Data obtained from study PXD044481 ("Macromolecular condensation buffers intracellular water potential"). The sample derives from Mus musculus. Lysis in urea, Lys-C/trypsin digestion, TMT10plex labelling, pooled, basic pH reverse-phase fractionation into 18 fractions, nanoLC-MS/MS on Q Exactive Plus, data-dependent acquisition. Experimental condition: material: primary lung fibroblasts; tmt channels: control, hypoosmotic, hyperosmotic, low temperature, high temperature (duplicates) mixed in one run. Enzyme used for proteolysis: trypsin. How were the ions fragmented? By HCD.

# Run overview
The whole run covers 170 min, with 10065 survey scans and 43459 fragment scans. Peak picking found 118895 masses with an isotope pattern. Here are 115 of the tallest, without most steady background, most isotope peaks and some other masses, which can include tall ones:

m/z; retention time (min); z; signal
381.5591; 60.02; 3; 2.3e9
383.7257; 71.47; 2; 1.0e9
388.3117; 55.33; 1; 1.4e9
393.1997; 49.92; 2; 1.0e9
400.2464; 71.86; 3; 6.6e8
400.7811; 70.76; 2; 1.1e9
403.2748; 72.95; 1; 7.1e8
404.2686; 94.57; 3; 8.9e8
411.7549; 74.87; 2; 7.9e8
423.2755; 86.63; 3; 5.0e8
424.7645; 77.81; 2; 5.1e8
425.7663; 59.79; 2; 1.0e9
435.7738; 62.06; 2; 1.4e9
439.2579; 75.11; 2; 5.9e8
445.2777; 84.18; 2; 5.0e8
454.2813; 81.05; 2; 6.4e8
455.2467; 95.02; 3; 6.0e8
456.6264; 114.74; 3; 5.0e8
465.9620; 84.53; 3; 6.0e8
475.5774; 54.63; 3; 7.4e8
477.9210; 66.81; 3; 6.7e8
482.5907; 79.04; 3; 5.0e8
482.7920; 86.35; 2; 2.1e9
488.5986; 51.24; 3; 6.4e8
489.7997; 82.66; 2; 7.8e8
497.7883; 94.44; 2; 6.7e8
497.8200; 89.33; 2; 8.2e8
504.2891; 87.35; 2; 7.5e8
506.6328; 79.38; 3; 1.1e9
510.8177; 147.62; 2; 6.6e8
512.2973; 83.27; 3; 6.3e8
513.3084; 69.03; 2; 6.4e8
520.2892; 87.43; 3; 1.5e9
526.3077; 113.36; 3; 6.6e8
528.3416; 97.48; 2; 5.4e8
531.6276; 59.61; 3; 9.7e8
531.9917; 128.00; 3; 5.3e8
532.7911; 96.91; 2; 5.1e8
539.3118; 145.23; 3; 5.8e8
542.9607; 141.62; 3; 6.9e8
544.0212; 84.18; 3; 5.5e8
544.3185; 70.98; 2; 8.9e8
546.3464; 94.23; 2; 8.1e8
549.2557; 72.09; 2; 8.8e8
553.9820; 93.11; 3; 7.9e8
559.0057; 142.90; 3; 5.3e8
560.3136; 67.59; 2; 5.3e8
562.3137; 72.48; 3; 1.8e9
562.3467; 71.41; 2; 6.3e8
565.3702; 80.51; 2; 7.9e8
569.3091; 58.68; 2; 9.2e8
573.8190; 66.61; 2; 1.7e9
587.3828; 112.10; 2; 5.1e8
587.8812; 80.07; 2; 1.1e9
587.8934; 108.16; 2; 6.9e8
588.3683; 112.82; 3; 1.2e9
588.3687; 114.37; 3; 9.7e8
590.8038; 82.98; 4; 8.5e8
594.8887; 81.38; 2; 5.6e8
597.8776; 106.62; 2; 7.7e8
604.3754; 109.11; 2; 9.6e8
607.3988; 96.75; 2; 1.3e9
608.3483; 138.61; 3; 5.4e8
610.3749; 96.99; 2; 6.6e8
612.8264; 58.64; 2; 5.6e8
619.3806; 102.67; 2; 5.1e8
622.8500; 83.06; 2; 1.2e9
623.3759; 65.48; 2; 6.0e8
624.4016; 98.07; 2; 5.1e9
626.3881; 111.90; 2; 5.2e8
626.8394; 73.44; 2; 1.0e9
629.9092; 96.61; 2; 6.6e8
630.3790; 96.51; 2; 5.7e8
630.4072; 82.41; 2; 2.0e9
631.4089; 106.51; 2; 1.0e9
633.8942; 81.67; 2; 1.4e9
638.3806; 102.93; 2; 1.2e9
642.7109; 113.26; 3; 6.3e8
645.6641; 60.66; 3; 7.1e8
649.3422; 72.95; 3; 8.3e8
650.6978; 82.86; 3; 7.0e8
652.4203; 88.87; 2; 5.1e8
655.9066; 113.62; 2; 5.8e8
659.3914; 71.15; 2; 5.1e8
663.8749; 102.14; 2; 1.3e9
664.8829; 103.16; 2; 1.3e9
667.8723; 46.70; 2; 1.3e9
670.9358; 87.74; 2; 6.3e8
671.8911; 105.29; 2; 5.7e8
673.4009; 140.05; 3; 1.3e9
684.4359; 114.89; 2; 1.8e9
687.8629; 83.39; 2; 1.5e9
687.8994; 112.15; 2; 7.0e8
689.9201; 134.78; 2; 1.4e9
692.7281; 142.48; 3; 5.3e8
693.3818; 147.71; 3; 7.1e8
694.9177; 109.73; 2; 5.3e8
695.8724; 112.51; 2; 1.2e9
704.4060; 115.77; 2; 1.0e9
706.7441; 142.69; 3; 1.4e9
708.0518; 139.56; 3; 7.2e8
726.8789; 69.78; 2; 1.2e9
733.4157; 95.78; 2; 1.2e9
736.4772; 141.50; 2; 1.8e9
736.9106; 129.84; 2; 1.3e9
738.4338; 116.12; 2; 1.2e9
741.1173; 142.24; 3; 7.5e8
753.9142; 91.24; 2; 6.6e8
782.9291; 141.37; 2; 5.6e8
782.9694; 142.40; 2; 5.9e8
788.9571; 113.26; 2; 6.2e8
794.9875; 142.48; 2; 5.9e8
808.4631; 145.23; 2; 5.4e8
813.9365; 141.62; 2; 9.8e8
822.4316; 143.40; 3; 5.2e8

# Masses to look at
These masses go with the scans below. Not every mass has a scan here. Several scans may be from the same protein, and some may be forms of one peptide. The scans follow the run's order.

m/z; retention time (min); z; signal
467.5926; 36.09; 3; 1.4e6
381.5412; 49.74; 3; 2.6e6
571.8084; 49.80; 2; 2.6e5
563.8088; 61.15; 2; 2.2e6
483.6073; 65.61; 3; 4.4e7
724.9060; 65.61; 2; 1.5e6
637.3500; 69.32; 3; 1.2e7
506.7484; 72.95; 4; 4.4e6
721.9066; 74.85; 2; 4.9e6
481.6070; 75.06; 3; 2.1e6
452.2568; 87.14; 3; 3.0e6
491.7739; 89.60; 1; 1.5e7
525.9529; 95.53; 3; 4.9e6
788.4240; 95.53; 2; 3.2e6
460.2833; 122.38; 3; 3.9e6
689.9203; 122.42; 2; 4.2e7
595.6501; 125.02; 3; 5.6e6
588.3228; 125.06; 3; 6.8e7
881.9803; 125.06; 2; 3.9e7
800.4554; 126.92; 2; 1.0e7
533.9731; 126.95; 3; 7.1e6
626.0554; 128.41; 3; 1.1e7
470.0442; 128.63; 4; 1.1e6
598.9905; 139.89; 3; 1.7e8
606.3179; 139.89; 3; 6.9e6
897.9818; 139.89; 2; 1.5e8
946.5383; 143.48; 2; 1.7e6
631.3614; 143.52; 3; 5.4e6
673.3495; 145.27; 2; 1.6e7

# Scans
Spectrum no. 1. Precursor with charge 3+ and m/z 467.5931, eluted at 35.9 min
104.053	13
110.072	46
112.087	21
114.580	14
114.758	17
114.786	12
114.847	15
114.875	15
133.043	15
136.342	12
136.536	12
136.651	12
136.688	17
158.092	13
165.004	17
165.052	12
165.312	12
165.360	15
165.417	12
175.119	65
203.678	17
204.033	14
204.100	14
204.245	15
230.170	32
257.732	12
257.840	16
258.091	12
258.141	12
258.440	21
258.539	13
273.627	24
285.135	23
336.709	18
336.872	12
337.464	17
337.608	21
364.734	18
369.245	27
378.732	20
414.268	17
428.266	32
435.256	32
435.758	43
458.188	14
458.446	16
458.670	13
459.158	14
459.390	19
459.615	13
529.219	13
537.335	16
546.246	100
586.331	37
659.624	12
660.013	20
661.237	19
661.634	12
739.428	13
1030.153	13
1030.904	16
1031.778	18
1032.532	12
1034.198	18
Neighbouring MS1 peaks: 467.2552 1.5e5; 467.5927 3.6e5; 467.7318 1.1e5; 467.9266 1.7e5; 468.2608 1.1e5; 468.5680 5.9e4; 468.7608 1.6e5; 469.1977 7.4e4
Ranking:
  [+229.1629]-RPATTVPC[+57.0215]NR, probability 25%
From: A disintegrin and metalloproteinase with thrombospondin motifs 12 (Adamts12, Q811B3), if the peptide is right
Assigned peaks:
- 175.119: y1
- 546.246: y4
- 273.627: y4++
- 378.732: b5++
- 428.266: b6++
- 158.092: y1-NH3
- 529.219: y4-NH3
- 537.335: b3-NH3
- 739.428: b5-NH3
- 112.087: immonium R-NH3
- 133.043: immonium C(cam)
- 230.170: intact tag

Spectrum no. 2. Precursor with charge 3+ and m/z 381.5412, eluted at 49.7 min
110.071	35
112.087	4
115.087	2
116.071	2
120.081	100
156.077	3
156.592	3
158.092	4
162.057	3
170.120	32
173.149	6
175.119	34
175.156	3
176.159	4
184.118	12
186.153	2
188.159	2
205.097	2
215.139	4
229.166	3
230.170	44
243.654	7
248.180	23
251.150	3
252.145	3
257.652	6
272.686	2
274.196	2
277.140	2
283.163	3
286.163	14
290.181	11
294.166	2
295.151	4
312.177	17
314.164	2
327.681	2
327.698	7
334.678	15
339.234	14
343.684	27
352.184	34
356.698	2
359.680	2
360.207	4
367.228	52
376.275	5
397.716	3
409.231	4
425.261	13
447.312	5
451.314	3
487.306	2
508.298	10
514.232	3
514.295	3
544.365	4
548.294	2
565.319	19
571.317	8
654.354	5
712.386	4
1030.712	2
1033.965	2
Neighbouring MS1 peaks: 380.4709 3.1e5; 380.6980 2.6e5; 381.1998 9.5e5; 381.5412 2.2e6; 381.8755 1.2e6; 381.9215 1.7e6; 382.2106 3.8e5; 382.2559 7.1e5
Ranking:
  [+229.1629]-HFGM[+15.9949]LHR, probability 99%
From: Hsp90 co-chaperone Cdc37 (Cdc37, Q61081)
Assigned peaks:
- 175.119: y1
- 312.177: y2
- 156.592: y2++
- 425.261: y3
- 367.228: b1
- 184.118: b1++
- 514.295: b2
- 257.652: b2++
- 571.317: b3
- 286.163: b3++
- 359.680: b4++
- 158.092: y1-NH3
- 294.166: y2-H2O
- 295.151: y2-NH3
- 508.298: y4-CH4SO
- 565.319: y5-CH4SO
- 712.386: y6-CH4SO
- 654.354: b4-CH4SO
- 339.234: a1
- 360.207: parent-CH4SO+++
- 205.097: internal-FG
- 251.150: internal-LH
- 110.071: immonium H
- 112.087: immonium R-NH3
- 120.081: immonium F
- 230.170: intact tag

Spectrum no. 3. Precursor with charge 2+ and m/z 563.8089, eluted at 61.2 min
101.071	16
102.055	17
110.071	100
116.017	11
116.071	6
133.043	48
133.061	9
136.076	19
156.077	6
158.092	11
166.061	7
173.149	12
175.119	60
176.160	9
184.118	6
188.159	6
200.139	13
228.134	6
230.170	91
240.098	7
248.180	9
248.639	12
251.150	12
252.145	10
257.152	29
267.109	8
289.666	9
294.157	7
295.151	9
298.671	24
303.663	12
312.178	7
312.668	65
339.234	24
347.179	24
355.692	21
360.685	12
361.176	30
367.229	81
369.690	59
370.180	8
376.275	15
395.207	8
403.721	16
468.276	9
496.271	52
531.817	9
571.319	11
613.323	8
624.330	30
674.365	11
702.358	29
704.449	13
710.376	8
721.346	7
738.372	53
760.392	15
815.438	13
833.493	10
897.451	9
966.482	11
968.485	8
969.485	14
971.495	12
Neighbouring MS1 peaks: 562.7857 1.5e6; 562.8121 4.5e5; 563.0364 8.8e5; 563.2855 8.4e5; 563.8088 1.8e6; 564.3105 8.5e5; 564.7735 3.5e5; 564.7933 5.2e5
Relative to scan 2, the neutral mass is about 16.00 Da lighter. Shared peaks include that scan's b1, b3, y1 and y2.
Ranking:
  [+229.1629]-HFGMLHR, probability 98%
From: Hsp90 co-chaperone Cdc37 (Cdc37, Q61081)
Assigned peaks:
- 175.119: y1
- 312.178: y2
- 613.323: y5
- 760.392: y6
- 367.229: b1
- 571.319: b3
- 702.358: b4
- 815.438: b5
- 158.092: y1-NH3
- 295.151: y2-NH3
- 339.234: a1
- 674.365: a4
- 110.071: immonium H
- 230.170: intact tag

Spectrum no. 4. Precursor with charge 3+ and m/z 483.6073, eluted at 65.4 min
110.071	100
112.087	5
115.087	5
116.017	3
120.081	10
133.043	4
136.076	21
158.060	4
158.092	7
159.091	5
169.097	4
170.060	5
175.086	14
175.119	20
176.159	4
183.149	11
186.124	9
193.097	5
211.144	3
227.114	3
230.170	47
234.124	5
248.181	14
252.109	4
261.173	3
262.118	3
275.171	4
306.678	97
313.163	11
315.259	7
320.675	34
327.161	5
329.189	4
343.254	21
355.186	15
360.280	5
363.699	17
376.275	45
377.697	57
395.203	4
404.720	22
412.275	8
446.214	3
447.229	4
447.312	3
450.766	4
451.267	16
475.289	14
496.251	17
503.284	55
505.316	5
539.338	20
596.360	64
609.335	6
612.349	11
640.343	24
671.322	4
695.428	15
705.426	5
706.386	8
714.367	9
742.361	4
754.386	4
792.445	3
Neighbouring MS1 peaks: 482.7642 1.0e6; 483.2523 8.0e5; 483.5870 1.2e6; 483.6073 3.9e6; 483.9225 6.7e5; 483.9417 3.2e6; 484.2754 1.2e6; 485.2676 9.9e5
Ranking:
  [+229.1629]-LC[+57.0215]HNVGYK[+229.1629], probability 99%
From: Secreted frizzled-related protein 1 (Sfrp1, Q8C4U3)
Assigned peaks:
- 376.275: y1
- 539.338: y2
- 596.360: y3
- 695.428: y4
- 343.254: b1
- 503.284: b2
- 640.343: b3
- 320.675: b3++
- 754.386: b4
- 377.697: b4++
- 792.445: y5-NH3
- 447.229: b6-NH3++
- 315.259: a1
- 475.289: a2
- 612.349: a3
- 252.109: internal-HN
- 110.071: immonium H
- 133.043: immonium C(cam)
- 136.076: immonium Y
- 230.170: intact tag

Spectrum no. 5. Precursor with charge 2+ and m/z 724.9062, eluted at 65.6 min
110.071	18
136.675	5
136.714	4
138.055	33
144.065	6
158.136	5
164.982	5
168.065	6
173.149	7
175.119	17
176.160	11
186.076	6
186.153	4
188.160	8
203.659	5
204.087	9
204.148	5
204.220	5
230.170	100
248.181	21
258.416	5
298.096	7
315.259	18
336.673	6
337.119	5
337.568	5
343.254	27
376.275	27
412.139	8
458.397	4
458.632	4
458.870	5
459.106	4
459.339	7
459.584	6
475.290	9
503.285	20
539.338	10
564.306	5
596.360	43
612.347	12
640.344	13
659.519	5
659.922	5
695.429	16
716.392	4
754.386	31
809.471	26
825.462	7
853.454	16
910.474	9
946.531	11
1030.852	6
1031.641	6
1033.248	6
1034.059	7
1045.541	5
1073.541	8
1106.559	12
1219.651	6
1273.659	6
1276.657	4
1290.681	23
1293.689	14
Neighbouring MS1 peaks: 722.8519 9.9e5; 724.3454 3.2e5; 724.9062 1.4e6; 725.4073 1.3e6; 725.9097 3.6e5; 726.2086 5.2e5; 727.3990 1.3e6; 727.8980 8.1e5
The same neutral mass as scan 4, in a different charge state and at about the same time. Shared peaks include scan 4's b1, b2, b3, b4, y1, y2, y3 and y4.
Ranking:
  [+229.1629]-LC[+57.0215]HNVGYK[+229.1629], probability 99%
From: Secreted frizzled-related protein 1 (Sfrp1, Q8C4U3)
Assigned peaks:
- 376.275: y1
- 539.338: y2
- 596.360: y3
- 695.429: y4
- 809.471: y5
- 946.531: y6
- 1106.559: y7
- 343.254: b1
- 503.285: b2
- 640.344: b3
- 754.386: b4
- 853.454: b5
- 910.474: b6
- 1073.541: b7
- 315.259: a1
- 475.290: a2
- 612.347: a3
- 825.462: a5
- 1045.541: a7
- 716.392: parent-NH3++
- 298.096: internal-C[+57.0215]H
- 412.139: internal-C[+57.0215]HN
- 110.071: immonium H
- 230.170: intact tag

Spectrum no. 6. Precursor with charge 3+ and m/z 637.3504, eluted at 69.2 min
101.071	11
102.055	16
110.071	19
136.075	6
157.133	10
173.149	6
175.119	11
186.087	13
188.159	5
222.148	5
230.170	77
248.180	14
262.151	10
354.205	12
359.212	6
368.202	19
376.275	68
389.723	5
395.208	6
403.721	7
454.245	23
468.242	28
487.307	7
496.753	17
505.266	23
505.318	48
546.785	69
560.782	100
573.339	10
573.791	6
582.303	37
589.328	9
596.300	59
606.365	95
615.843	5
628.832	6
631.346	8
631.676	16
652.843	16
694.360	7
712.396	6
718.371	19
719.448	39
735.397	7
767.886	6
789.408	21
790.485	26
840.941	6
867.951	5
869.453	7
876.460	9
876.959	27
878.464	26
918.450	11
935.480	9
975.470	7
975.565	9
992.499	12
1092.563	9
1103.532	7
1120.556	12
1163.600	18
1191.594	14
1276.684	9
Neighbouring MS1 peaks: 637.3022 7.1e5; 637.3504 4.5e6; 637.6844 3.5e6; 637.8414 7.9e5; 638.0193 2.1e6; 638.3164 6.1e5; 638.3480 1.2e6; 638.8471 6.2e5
Ranking:
  [+229.1629]-GRYEAEGQALTEK[+229.1629], probability 99%
From: Protein bicaudal D homolog 2 (Bicd2, Q921C5)
Assigned peaks:
- 376.275: y1
- 505.318: y2
- 719.448: y4
- 790.485: y5
- 975.565: y7
- 222.148: b2++
- 735.397: b4
- 368.202: b4++
- 403.721: b5++
- 935.480: b6
- 468.242: b6++
- 992.499: b7
- 496.753: b7++
- 1120.556: b8
- 560.782: b8++
- 1191.594: b9
- 596.300: b9++
- 652.843: b10++
- 767.886: b12++
- 487.307: y2-H2O
- 589.328: b3-NH3
- 718.371: b4-NH3
- 789.408: b5-NH3
- 395.208: b5-NH3++
- 918.450: b6-NH3
- 975.470: b7-NH3
- 1103.532: b8-NH3
- 694.360: b11-H2O++
- 1092.563: a8
- 1163.600: a9
- 631.346: parent-H2O+++
- 631.676: parent-NH3+++
- 186.087: internal-GQ
- 101.071: immonium Q
- 102.055: immonium E
- 136.075: immonium Y
- 230.170: intact tag

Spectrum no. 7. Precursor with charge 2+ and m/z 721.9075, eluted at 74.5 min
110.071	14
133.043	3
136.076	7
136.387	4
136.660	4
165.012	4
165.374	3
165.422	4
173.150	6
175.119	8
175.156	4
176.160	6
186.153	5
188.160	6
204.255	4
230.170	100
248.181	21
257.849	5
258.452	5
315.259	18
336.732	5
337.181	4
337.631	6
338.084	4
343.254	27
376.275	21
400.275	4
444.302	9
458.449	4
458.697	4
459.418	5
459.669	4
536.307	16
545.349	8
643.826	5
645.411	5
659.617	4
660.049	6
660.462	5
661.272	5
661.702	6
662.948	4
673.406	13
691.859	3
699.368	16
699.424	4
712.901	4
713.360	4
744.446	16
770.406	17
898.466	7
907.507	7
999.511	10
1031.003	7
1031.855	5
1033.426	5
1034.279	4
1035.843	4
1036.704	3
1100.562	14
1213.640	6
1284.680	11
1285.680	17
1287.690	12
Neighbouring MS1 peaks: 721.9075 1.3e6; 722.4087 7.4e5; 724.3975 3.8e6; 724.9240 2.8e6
Ranking:
  [+229.1629]-LTTQAYC[+57.0215]K[+229.1629], probability 99%
From: ER membrane protein complex subunit 8 (Emc8, O70378)
Assigned peaks:
- 376.275: y1
- 536.307: y2
- 699.368: y3
- 770.406: y4
- 898.466: y5
- 999.511: y6
- 1100.562: y7
- 343.254: b1
- 444.302: b2
- 545.349: b3
- 673.406: b4
- 744.446: b5
- 907.507: b6
- 315.259: a1
- 645.411: a4
- 712.901: parent-H2O++
- 133.043: immonium C(cam)
- 136.076: immonium Y
- 230.170: intact tag

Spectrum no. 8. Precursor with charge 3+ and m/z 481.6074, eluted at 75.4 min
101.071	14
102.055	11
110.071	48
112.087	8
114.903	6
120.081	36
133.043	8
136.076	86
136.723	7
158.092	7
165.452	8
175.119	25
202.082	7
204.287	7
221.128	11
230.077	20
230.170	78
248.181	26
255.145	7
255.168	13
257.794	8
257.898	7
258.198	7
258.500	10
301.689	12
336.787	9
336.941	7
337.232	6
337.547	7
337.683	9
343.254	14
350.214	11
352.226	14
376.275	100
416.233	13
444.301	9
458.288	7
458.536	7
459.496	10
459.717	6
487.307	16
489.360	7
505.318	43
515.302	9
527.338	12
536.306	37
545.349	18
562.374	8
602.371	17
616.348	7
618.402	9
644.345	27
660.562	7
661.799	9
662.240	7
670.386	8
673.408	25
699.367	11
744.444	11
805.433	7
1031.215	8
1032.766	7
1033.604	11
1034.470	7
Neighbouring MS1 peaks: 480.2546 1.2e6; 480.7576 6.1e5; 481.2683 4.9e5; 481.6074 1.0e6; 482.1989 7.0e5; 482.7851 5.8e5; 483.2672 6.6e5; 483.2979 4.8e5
The same neutral mass as scan 7, at another charge. The peaks in common include that scan's b1, b2, b3, b4, b5, y1, y2 and y3.
Ranking:
  [+229.1629]-LTTQAYC[+57.0215]K[+229.1629], probability 99%
From: ER membrane protein complex subunit 8 (Emc8, O70378)
Assigned peaks:
- 376.275: y1
- 536.306: y2
- 699.367: y3
- 343.254: b1
- 444.301: b2
- 545.349: b3
- 673.408: b4
- 744.444: b5
- 527.338: b3-H2O
- 101.071: immonium Q
- 133.043: immonium C(cam)
- 136.076: immonium Y
- 230.170: intact tag

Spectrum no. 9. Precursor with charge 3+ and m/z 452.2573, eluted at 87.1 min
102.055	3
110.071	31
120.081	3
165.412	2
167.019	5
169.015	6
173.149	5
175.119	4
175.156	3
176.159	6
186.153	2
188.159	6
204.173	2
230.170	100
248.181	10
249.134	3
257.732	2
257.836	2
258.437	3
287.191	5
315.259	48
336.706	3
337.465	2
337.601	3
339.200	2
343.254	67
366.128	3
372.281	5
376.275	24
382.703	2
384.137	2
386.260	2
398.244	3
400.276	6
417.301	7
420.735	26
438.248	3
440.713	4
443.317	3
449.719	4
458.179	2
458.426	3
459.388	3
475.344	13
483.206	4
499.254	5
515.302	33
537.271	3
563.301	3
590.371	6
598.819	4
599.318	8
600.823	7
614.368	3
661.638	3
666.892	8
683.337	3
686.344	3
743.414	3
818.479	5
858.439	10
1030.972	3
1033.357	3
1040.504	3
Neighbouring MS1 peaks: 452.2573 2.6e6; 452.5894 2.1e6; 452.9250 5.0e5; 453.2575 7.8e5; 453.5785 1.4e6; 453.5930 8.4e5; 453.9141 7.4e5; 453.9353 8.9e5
Ranking: no peptide assigned

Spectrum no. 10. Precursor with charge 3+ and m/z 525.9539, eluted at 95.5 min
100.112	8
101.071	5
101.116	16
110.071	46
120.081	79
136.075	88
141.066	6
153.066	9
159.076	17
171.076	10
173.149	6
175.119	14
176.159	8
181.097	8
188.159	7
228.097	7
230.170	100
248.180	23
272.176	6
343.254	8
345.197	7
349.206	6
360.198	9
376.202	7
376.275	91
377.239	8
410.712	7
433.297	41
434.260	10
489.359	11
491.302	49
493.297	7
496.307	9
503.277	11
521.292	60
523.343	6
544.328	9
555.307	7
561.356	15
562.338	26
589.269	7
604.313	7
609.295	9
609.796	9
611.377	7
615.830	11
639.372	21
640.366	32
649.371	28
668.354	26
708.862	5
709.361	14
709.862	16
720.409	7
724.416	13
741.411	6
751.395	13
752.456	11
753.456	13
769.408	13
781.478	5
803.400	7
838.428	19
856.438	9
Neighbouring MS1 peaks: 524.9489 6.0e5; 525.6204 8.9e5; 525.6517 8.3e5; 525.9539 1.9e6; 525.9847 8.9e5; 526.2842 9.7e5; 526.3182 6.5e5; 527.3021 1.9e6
Ranking:
  [+229.1629]-FGSFTSASADK[+229.1629], probability 99%
From: Anaphase-promoting complex subunit 4 (Anapc4, Q91W96)
Assigned peaks:
- 376.275: y1
- 491.302: y2
- 562.338: y3
- 649.371: y4
- 720.409: y5
- 377.239: b1
- 434.260: b2
- 521.292: b3
- 668.354: b4
- 769.408: b5
- 856.438: b6
- 544.328: y3-H2O
- 503.277: b3-H2O
- 751.395: b5-H2O
- 838.428: b6-H2O
- 493.297: a3
- 640.366: a4
- 741.411: a5
- 120.081: immonium F
- 230.170: intact tag

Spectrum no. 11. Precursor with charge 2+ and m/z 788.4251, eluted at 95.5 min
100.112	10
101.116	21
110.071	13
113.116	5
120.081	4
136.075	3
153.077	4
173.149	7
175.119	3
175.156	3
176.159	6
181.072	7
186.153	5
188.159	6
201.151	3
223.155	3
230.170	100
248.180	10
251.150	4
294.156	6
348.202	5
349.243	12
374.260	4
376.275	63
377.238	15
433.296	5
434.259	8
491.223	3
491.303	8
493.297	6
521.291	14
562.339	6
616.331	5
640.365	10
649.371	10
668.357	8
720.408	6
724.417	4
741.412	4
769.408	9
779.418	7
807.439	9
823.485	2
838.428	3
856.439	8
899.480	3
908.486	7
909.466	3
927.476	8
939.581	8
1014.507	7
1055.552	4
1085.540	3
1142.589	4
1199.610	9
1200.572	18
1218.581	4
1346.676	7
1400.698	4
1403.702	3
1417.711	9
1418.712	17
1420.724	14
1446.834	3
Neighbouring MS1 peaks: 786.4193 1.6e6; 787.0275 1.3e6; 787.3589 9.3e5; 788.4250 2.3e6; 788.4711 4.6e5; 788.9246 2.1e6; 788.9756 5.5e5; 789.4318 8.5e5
The same neutral mass as scan 10, in a different charge state and at about the same time. Shared peaks include that scan's b4, b5, b6, y1, y2, y3, y4 and y5.
Ranking:
  [+229.1629]-FGSFTSASADK[+229.1629], probability 99%
From: Anaphase-promoting complex subunit 4 (Anapc4, Q91W96)
Assigned peaks:
- 376.275: y1
- 491.303: y2
- 562.339: y3
- 649.371: y4
- 720.408: y5
- 807.439: y6
- 908.486: y7
- 1055.552: y8
- 1142.589: y9
- 1199.610: y10
- 377.238: b1
- 434.259: b2
- 521.291: b3
- 668.357: b4
- 769.408: b5
- 856.439: b6
- 927.476: b7
- 1014.507: b8
- 1085.540: b9
- 1200.572: b10
- 838.428: b6-H2O
- 909.466: b7-H2O
- 349.243: a1
- 493.297: a3
- 640.365: a4
- 741.412: a5
- 899.480: a7
- 779.418: parent-H2O++
- 120.081: immonium F
- 230.170: intact tag

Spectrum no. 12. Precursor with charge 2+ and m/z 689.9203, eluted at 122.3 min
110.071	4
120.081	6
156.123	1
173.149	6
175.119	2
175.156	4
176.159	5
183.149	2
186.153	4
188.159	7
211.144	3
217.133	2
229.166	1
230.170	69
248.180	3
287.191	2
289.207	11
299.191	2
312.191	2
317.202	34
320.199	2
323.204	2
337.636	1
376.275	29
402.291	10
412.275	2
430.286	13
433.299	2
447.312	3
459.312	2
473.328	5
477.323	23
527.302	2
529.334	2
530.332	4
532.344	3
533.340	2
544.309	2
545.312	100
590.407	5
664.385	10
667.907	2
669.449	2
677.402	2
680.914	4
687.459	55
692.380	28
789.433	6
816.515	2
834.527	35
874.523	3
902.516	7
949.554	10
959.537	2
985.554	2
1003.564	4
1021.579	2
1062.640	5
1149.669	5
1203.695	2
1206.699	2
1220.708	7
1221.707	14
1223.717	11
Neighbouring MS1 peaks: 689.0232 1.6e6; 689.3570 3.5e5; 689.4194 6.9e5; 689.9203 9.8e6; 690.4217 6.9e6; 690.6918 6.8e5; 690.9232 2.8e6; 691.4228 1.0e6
Ranking:
  [+229.1629]-SIDFPLTK[+229.1629], probability 99%
From: CAAX prenyl protease 1 homolog (Zmpste24, Q80W54)
Assigned peaks:
- 376.275: y1
- 477.323: y2
- 590.407: y3
- 687.459: y4
- 834.527: y5
- 949.554: y6
- 1062.640: y7
- 317.202: b1
- 430.286: b2
- 545.312: b3
- 692.380: b4
- 789.433: b5
- 902.516: b6
- 1003.564: b7
- 459.312: y2-H2O
- 669.449: y4-H2O
- 816.515: y5-H2O
- 412.275: b2-H2O
- 527.302: b3-H2O
- 985.554: b7-H2O
- 289.207: a1
- 402.291: a2
- 664.385: a4
- 874.523: a6
- 680.914: parent-H2O++
- 183.149: internal-PL-CO
- 211.144: internal-PL
- 312.191: internal-PLT
- 120.081: immonium F
- 230.170: intact tag

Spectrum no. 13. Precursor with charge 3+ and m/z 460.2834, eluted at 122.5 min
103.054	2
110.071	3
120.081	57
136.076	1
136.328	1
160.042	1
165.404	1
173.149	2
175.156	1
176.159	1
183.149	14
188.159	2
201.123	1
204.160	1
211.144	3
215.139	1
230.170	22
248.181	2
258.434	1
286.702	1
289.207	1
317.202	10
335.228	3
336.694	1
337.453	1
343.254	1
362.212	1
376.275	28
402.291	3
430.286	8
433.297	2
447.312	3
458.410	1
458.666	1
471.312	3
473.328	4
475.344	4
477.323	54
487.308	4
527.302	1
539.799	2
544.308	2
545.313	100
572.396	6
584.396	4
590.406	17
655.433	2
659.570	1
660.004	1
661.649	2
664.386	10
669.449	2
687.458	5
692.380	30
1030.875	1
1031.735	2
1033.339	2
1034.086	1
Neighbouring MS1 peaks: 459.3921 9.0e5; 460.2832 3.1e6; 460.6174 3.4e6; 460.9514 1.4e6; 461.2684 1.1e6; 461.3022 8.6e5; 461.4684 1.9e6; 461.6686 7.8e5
The same neutral mass as scan 12, at another charge and at about the same time. Recurring here: scan 12's b1, b2, b3, b4, y1, y2, y3 and y4.
Ranking:
  [+229.1629]-SIDFPLTK[+229.1629], probability 99%
From: CAAX prenyl protease 1 homolog (Zmpste24, Q80W54)
Assigned peaks:
- 376.275: y1
- 477.323: y2
- 590.406: y3
- 687.458: y4
- 317.202: b1
- 430.286: b2
- 545.313: b3
- 692.380: b4
- 572.396: y3-H2O
- 286.702: y3-H2O++
- 669.449: y4-H2O
- 335.228: y4-H2O++
- 527.302: b3-H2O
- 289.207: a1
- 402.291: a2
- 664.386: a4
- 183.149: internal-PL-CO
- 211.144: internal-PL
- 215.139: internal-LT
- 120.081: immonium F
- 230.170: intact tag

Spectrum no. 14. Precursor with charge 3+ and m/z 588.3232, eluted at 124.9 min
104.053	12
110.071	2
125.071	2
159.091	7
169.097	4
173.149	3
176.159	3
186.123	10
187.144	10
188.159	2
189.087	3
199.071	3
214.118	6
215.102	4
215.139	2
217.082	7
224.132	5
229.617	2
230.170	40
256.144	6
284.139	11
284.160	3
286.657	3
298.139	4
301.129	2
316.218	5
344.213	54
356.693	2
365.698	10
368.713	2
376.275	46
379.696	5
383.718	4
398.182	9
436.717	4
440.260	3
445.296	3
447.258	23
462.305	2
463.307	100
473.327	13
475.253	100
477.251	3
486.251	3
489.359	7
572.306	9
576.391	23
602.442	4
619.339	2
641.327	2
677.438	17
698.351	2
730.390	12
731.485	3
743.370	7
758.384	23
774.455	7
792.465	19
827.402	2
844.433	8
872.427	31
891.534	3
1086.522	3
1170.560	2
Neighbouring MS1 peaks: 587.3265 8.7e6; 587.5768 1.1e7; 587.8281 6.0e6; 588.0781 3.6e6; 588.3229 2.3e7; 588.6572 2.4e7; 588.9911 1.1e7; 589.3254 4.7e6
Ranking:
  [+229.1629]-NMPWNVDTLSK[+229.1629], probability 99%
From: Hsp90 co-chaperone Cdc37 (Cdc37, Q61081)
Assigned peaks:
- 376.275: y1
- 463.307: y2
- 576.391: y3
- 677.438: y4
- 792.465: y5
- 891.534: y6
- 344.213: b1
- 475.253: b2
- 572.306: b3
- 758.384: b4
- 872.427: b5
- 1086.522: b7
- 445.296: y2-H2O
- 774.455: y5-H2O
- 316.218: a1
- 447.258: a2
- 730.390: a4
- 844.433: a5
- 186.123: internal-NV-CO
- 187.144: internal-TL-CO
- 189.087: internal-DT-CO
- 199.071: internal-DT-H2O
- 214.118: internal-NV
- 215.102: internal-VD
- 215.139: internal-TL
- 217.082: internal-DT
- 256.144: internal-PW-CO
- 284.139: internal-PW
- 301.129: internal-WN
- 398.182: internal-PWN
- 104.053: immonium M
- 159.091: immonium W
- 230.170: intact tag

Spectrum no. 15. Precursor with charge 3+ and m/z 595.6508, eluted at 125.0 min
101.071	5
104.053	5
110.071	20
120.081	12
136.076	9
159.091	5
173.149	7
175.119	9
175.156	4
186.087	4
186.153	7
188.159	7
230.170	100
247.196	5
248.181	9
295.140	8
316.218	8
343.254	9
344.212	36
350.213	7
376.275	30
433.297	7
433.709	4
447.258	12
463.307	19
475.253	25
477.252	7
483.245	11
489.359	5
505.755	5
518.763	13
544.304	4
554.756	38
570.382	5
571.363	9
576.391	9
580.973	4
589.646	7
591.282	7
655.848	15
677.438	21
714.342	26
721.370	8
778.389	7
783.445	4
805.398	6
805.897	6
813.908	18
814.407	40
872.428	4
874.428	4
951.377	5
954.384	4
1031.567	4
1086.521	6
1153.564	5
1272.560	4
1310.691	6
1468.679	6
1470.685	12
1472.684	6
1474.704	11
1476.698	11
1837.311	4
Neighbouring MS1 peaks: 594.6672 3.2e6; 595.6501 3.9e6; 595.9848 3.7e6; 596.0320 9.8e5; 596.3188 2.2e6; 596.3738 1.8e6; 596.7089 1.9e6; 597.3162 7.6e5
Relative to scan 14, this peptide measures about 21.98 Da heavier. The peaks in common include scan 14's b1, b2, b5, y1, y2, y3 and y4.
Ranking:
  [+229.1629]-NMPWNVDTLSK[+229.1629], carrying a sodium ion in place of a proton (+21.982 Da) at an undetermined site, probability 90%
From: Hsp90 co-chaperone Cdc37 (Cdc37, Q61081)
Assigned peaks:
- 376.275: y1
- 463.307: y2
- 576.391: y3
- 677.438: y4
- 1310.691: y9
- 655.848: y9++
- 721.370: y10++
- 344.212: b1
- 475.253: b2
- 872.428: b5
- 316.218: a1
- 447.258: a2
- 589.646: parent-H2O+++
- 104.053: immonium M
- 159.091: immonium W
- 230.170: intact tag

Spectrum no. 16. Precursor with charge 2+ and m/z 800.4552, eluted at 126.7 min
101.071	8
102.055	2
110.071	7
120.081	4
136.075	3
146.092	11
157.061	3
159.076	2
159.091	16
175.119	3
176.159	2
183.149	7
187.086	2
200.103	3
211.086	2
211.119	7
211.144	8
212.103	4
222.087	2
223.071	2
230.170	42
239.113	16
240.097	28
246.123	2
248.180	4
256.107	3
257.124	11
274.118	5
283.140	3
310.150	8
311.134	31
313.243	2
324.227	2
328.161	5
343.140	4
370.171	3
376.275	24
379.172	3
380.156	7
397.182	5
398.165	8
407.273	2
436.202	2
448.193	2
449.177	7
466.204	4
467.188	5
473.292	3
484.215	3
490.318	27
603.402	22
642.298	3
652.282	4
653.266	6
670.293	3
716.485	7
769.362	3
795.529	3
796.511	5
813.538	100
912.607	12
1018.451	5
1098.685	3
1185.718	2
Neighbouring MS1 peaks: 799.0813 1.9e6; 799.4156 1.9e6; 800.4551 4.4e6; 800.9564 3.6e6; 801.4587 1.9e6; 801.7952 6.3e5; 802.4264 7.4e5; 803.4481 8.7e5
Ranking:
  QQASSWVPLLNK[+229.1629], probability 99%
From: Secreted frizzled-related protein 1 (Sfrp1, Q8C4U3)
Assigned peaks:
- 376.275: y1
- 490.318: y2
- 603.402: y3
- 716.485: y4
- 813.538: y5
- 912.607: y6
- 1098.685: y7
- 1185.718: y8
- 257.124: b2
- 328.161: b3
- 473.292: y2-NH3
- 796.511: y5-NH3
- 239.113: b2-H2O
- 240.097: b2-NH3
- 310.150: b3-H2O
- 311.134: b3-NH3
- 397.182: b4-H2O
- 398.165: b4-NH3
- 484.215: b5-H2O
- 670.293: b6-H2O
- 769.362: b7-H2O
- 101.071: a1
- 159.076: internal-AS
- 183.149: internal-PL-CO
- 200.103: internal-QA
- 211.144: internal-PL
- 246.123: internal-SW-CO
- 256.107: internal-SW-H2O
- 274.118: internal-SW
- 324.227: internal-PLL
- 159.091: immonium W
- 230.170: intact tag

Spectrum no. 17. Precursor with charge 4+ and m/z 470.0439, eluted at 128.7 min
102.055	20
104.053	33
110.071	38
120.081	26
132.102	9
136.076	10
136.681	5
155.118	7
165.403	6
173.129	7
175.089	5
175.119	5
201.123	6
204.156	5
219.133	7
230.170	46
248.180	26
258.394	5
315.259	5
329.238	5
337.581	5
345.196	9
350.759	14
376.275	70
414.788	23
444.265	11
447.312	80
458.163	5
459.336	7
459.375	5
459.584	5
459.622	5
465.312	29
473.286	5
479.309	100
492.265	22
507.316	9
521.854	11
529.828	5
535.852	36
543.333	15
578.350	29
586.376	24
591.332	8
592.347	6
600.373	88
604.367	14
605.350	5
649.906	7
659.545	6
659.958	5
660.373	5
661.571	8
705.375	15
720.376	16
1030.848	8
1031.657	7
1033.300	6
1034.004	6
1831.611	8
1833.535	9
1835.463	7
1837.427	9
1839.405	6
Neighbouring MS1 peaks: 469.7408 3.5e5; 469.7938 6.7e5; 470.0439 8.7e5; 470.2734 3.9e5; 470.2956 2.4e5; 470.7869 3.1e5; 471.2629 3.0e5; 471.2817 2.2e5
Ranking:
  [+229.1629]-LK[+229.1629]QEIEVMAK[+229.1629] selected as M+1, probability 99%
From: CAAX prenyl protease 1 homolog (Zmpste24, Q80W54)
Assigned peaks:
- 376.275: y1
- 447.312: y2
- 578.350: y3
- 350.759: b2++
- 414.788: b3++
- 479.309: b4++
- 535.852: b5++
- 600.373: b6++
- 649.906: b7++
- 315.259: a1
- 102.055: immonium E
- 104.053: immonium M
- 230.170: intact tag

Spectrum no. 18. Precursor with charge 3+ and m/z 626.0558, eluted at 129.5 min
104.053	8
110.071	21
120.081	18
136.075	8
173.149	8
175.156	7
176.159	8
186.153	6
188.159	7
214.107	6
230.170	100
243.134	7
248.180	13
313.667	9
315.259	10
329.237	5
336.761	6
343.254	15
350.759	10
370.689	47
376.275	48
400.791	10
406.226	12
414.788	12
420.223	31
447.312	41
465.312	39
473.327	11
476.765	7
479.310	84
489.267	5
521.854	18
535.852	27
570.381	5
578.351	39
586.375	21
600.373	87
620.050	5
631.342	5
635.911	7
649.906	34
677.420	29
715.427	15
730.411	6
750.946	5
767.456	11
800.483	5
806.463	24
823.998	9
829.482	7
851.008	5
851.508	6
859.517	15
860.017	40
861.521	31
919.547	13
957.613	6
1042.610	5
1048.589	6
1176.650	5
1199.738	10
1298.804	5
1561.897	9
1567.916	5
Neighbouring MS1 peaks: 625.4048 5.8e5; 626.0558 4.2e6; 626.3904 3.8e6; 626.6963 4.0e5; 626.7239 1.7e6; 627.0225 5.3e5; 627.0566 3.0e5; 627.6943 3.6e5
Ranking:
  [+229.1629]-LK[+229.1629]QEIEVMAK[+229.1629], probability 99%
From: CAAX prenyl protease 1 homolog (Zmpste24, Q80W54)
Assigned peaks:
- 376.275: y1
- 447.312: y2
- 578.351: y3
- 677.420: y4
- 806.463: y5
- 919.547: y6
- 1048.589: y7
- 1176.650: y8
- 767.456: y9++
- 343.254: b1
- 350.759: b2++
- 414.788: b3++
- 957.613: b4
- 479.310: b4++
- 535.852: b5++
- 1199.738: b6
- 600.373: b6++
- 1298.804: b7
- 649.906: b7++
- 715.427: b8++
- 750.946: b9++
- 315.259: a1
- 620.050: parent-H2O+++
- 243.134: internal-EI
- 104.053: immonium M
- 230.170: intact tag

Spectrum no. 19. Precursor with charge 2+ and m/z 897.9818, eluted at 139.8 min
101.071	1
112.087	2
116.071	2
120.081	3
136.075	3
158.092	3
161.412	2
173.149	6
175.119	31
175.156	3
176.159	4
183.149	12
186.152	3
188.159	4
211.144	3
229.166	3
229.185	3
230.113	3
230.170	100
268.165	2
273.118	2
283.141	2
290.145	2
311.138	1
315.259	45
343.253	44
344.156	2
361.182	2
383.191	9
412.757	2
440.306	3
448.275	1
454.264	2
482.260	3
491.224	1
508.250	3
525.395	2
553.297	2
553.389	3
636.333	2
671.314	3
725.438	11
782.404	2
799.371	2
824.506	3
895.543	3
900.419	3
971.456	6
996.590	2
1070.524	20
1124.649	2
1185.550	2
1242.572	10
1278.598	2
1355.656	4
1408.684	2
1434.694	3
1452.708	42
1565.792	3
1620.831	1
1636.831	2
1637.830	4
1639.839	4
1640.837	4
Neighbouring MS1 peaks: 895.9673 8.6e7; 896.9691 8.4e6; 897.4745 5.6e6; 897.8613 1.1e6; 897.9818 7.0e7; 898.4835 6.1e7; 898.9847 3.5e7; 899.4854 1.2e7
Ranking:
  [+229.1629]-LPIGDVATQYFADR, probability 99%
From: T-complex protein 1 subunit eta (Cct7, P80313)
Assigned peaks:
- 175.119: y1
- 290.145: y2
- 361.182: y3
- 508.250: y4
- 671.314: y5
- 799.371: y6
- 900.419: y7
- 971.456: y8
- 1070.524: y9
- 1185.550: y10
- 1242.572: y11
- 1355.656: y12
- 1452.708: y13
- 343.253: b1
- 440.306: b2
- 553.389: b3
- 725.438: b5
- 824.506: b6
- 895.543: b7
- 996.590: b8
- 1124.649: b9
- 1620.831: b13
- 158.092: y1-NH3
- 273.118: y2-NH3
- 344.156: y3-NH3
- 491.224: y4-NH3
- 1434.694: y13-H2O
- 315.259: a1
- 525.395: a3
- 183.149: internal-PI-CO
- 211.144: internal-PI
- 230.113: internal-TQ
- 268.165: internal-PIG
- 283.141: internal-YF-CO
- 311.138: internal-YF
- 383.191: internal-PIGD
- 482.260: internal-PIGDV
- 553.297: internal-PIGDVA
- 101.071: immonium Q
- 112.087: immonium R-NH3
- 120.081: immonium F
- 136.075: immonium Y
- 230.170: intact tag

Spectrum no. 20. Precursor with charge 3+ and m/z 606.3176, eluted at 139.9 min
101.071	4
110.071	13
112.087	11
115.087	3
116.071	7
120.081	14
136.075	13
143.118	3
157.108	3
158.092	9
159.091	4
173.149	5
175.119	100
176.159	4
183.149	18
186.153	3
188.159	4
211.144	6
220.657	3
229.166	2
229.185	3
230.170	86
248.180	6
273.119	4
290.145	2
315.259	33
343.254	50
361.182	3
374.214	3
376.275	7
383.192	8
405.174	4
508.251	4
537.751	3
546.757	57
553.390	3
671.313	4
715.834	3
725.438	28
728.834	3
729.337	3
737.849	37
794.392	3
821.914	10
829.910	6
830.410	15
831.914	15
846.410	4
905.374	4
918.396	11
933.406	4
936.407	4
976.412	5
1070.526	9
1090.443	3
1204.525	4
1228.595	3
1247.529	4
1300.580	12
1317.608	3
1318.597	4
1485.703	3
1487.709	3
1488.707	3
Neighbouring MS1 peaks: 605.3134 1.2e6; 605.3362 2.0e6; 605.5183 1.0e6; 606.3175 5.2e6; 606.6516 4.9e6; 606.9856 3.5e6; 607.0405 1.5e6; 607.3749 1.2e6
Relative to scan 19, the neutral mass is about 21.98 Da heavier. The peaks in common include scan 19's b1, b3, y1, y2, y3, y4, y5 and y9.
Ranking:
  [+229.1629]-LPIGDVATQYFADR + a sodium ion in place of a proton (+21.982 Da) (site open), probability 90%
From: T-complex protein 1 subunit eta (Cct7, P80313)
Assigned peaks:
- 175.119: y1
- 290.145: y2
- 361.182: y3
- 508.251: y4
- 671.313: y5
- 1070.526: y9
- 737.849: y13++
- 343.254: b1
- 553.390: b3
- 157.108: y1-H2O
- 158.092: y1-NH3
- 273.119: y2-NH3
- 1247.529: y11-NH3
- 729.337: y13-NH3++
- 315.259: a1
- 183.149: internal-PI-CO
- 211.144: internal-PI
- 405.174: internal-PIGD[+21.9819]
- 101.071: immonium Q
- 112.087: immonium R-NH3
- 120.081: immonium F
- 136.075: immonium Y
- 230.170: intact tag

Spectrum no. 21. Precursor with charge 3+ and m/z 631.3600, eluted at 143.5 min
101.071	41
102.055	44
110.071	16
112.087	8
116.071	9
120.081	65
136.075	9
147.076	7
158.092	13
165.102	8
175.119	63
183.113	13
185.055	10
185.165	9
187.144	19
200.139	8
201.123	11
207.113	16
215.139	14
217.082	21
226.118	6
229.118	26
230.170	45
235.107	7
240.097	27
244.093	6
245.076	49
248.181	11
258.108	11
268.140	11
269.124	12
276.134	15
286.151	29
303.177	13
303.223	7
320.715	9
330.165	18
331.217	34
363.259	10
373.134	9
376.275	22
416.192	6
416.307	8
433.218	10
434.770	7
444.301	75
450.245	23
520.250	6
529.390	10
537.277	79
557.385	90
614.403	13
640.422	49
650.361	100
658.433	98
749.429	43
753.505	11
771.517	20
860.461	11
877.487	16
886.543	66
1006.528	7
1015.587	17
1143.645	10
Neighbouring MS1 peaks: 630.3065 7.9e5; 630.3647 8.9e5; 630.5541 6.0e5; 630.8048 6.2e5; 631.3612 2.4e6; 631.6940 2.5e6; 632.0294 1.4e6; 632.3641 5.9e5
Ranking:
  [+229.1629]-TLLTLDEQVLSFQR, probability 99%
From: Signal-induced proliferation-associated protein 1 (Sipa1, Q5DTP8)
Assigned peaks:
- 175.119: y1
- 303.177: y2
- 450.245: y3
- 537.277: y4
- 650.361: y5
- 749.429: y6
- 877.487: y7
- 1006.528: y8
- 331.217: b1
- 444.301: b2
- 557.385: b3
- 658.433: b4
- 771.517: b5
- 886.543: b6
- 1015.587: b7
- 1143.645: b8
- 158.092: y1-NH3
- 286.151: y2-NH3
- 433.218: y3-NH3
- 520.250: y4-NH3
- 860.461: y7-NH3
- 640.422: b4-H2O
- 753.505: b5-H2O
- 303.223: a1
- 416.307: a2
- 529.390: a3
- 183.113: internal-LS-H2O
- 187.144: internal-LT-CO
- 201.123: internal-LS
- 207.113: internal-SF-CO
- 215.139: internal-LT
- 217.082: internal-DE-CO
- 229.118: internal-LD
- 235.107: internal-SF
- 240.097: internal-EQ-H2O
- 245.076: internal-DE
- 258.108: internal-EQ
- 276.134: internal-FQ
- 330.165: internal-TLD
- 373.134: internal-DEQ
- 101.071: immonium Q
- 102.055: immonium E
- 112.087: immonium R-NH3
- 120.081: immonium F
- 230.170: intact tag

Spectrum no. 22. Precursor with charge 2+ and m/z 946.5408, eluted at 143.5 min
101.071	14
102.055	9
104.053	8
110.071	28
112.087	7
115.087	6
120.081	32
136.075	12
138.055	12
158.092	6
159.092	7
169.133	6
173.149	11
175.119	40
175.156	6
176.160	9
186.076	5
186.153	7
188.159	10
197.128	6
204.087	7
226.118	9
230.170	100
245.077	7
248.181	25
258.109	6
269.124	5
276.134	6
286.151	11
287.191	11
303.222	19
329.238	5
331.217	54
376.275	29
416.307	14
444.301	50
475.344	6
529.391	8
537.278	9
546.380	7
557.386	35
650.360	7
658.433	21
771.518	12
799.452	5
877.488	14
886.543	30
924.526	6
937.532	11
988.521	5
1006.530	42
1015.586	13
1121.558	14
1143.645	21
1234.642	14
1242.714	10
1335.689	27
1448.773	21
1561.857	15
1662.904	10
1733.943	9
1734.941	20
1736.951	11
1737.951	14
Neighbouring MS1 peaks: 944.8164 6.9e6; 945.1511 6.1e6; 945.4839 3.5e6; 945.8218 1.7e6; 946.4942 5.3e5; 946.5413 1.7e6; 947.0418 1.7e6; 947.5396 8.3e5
Same neutral mass as scan 21, at another charge and at about the same time. Shared peaks include scan 21's b6, b7, b8, y1, y4, y5, y7 and y8.
Ranking:
  [+229.1629]-TLLTLDEQVLSFQR, probability 99%
From: Signal-induced proliferation-associated protein 1 (Sipa1, Q5DTP8)
Assigned peaks:
- 175.119: y1
- 537.278: y4
- 650.360: y5
- 877.488: y7
- 1006.530: y8
- 1121.558: y9
- 1234.642: y10
- 1335.689: y11
- 1448.773: y12
- 1561.857: y13
- 331.217: b1
- 444.301: b2
- 557.386: b3
- 658.433: b4
- 771.518: b5
- 886.543: b6
- 1015.586: b7
- 1143.645: b8
- 1242.714: b9
- 158.092: y1-NH3
- 286.151: y2-NH3
- 988.521: y8-H2O
- 303.222: a1
- 416.307: a2
- 529.391: a3
- 937.532: parent-H2O++
- 245.077: internal-DE
- 258.109: internal-EQ
- 276.134: internal-FQ
- 101.071: immonium Q
- 102.055: immonium E
- 112.087: immonium R-NH3
- 120.081: immonium F
- 230.170: intact tag

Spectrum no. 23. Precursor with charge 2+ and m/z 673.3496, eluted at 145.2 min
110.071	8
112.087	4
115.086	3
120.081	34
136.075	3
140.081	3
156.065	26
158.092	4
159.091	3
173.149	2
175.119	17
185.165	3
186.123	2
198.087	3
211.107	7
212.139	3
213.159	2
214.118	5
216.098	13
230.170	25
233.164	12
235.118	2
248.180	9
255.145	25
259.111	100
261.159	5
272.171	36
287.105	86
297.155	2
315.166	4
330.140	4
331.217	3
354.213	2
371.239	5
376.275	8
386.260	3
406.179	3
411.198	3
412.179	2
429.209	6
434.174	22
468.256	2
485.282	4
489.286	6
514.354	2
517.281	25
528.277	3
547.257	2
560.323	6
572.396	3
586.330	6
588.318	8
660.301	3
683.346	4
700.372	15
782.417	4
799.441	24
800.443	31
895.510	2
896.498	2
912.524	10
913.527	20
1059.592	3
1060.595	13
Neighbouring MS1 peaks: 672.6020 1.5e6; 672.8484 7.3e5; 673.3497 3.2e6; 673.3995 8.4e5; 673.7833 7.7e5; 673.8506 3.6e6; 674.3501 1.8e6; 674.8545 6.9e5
Ranking:
  [+42.0106]-PM[+15.9949]FIVNTNVPR, probability 99%
From: Macrophage migration inhibitory factor (Mif, P34884)
Assigned peaks:
- 175.119: y1
- 272.171: y2
- 371.239: y3
- 485.282: y4
- 586.330: y5
- 700.372: y6
- 799.441: y7
- 912.524: y8
- 1059.592: y9
- 287.105: b2
- 434.174: b3
- 547.257: b4
- 158.092: y1-NH3
- 255.145: y2-NH3
- 354.213: y3-NH3
- 468.256: y4-NH3
- 683.346: y6-NH3
- 782.417: y7-NH3
- 259.111: a2
- 406.179: a3
- 185.165: internal-IV-CO
- 186.123: internal-VN-CO
- 198.087: internal-NT-H2O
- 213.159: internal-IV
- 214.118: internal-VN
- 216.098: internal-NT
- 233.164: internal-FI-CO
- 261.159: internal-FI
- 297.155: internal-VNT-H2O
- 315.166: internal-VNT
- 330.140: internal-NTN
- 429.209: internal-VNTN
- 112.087: immonium R-NH3
- 120.081: immonium F

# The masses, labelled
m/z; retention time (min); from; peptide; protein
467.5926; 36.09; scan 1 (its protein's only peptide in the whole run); [+229.1629]-RPATTVPC[+57.0215]NR (only a guess); Adamts12, if the peptide is right (rests on one peptide)
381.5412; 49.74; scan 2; [+229.1629]-HFGM[+15.9949]LHR; Cdc37
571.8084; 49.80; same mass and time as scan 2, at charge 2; [+229.1629]-HFGM[+15.9949]LHR; Cdc37
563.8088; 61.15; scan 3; [+229.1629]-HFGMLHR; Cdc37
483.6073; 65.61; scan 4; [+229.1629]-LC[+57.0215]HNVGYK[+229.1629]; Sfrp1
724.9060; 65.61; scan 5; [+229.1629]-LC[+57.0215]HNVGYK[+229.1629]; Sfrp1
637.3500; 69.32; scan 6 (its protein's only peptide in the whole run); [+229.1629]-GRYEAEGQALTEK[+229.1629]; Bicd2 (rests on one peptide)
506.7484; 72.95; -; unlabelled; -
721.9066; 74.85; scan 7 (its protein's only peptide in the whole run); [+229.1629]-LTTQAYC[+57.0215]K[+229.1629]; Emc8 (rests on one peptide)
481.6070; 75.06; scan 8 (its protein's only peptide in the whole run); [+229.1629]-LTTQAYC[+57.0215]K[+229.1629]; Emc8 (rests on one peptide)
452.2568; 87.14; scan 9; unlabelled; -
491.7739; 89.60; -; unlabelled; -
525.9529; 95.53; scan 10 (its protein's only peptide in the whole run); [+229.1629]-FGSFTSASADK[+229.1629]; Anapc4 (rests on one peptide)
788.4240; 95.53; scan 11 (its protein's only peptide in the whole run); [+229.1629]-FGSFTSASADK[+229.1629]; Anapc4 (rests on one peptide)
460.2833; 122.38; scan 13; [+229.1629]-SIDFPLTK[+229.1629]; Zmpste24
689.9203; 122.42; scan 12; [+229.1629]-SIDFPLTK[+229.1629]; Zmpste24
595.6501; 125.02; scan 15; [+229.1629]-NMPWNVDTLSK[+229.1629] plus a sodium ion in place of a proton (+21.982 Da), site not determined; Cdc37
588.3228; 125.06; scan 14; [+229.1629]-NMPWNVDTLSK[+229.1629]; Cdc37
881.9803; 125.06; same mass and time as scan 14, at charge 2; [+229.1629]-NMPWNVDTLSK[+229.1629]; Cdc37
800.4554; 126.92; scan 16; QQASSWVPLLNK[+229.1629]; Sfrp1
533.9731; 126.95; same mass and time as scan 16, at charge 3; QQASSWVPLLNK[+229.1629]; Sfrp1
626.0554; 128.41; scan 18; [+229.1629]-LK[+229.1629]QEIEVMAK[+229.1629]; Zmpste24
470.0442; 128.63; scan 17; [+229.1629]-LK[+229.1629]QEIEVMAK[+229.1629] selected as M+1; Zmpste24
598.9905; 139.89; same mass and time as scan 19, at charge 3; [+229.1629]-LPIGDVATQYFADR; Cct7
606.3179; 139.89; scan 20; [+229.1629]-LPIGDVATQYFADR and a sodium ion in place of a proton (+21.982 Da), position not fixed by the fragments; Cct7
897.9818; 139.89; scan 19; [+229.1629]-LPIGDVATQYFADR; Cct7
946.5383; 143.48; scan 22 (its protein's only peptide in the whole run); [+229.1629]-TLLTLDEQVLSFQR; Sipa1 (rests on one peptide)
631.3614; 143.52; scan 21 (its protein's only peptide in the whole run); [+229.1629]-TLLTLDEQVLSFQR; Sipa1 (rests on one peptide)
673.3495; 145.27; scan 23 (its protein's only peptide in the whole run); [+42.0106]-PM[+15.9949]FIVNTNVPR; Mif (rests on one peptide)

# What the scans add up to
- Scans 2, 3, 14 and 15: 2 peptides of Hsp90 co-chaperone Cdc37 (Cdc37, Q61081). These scans cover residues 112-122 and 162-168 of its 379 residues.
- Scans 4, 5 and 16: 2 peptides of Secreted frizzled-related protein 1 (Sfrp1, Q8C4U3). These scans cover residues 67-74 and 92-103 of its 314 residues.
- Scans 12, 13, 17 and 18: 2 peptides of CAAX prenyl protease 1 homolog (Zmpste24, Q80W54). These scans cover residues 234-251 of its 475 residues.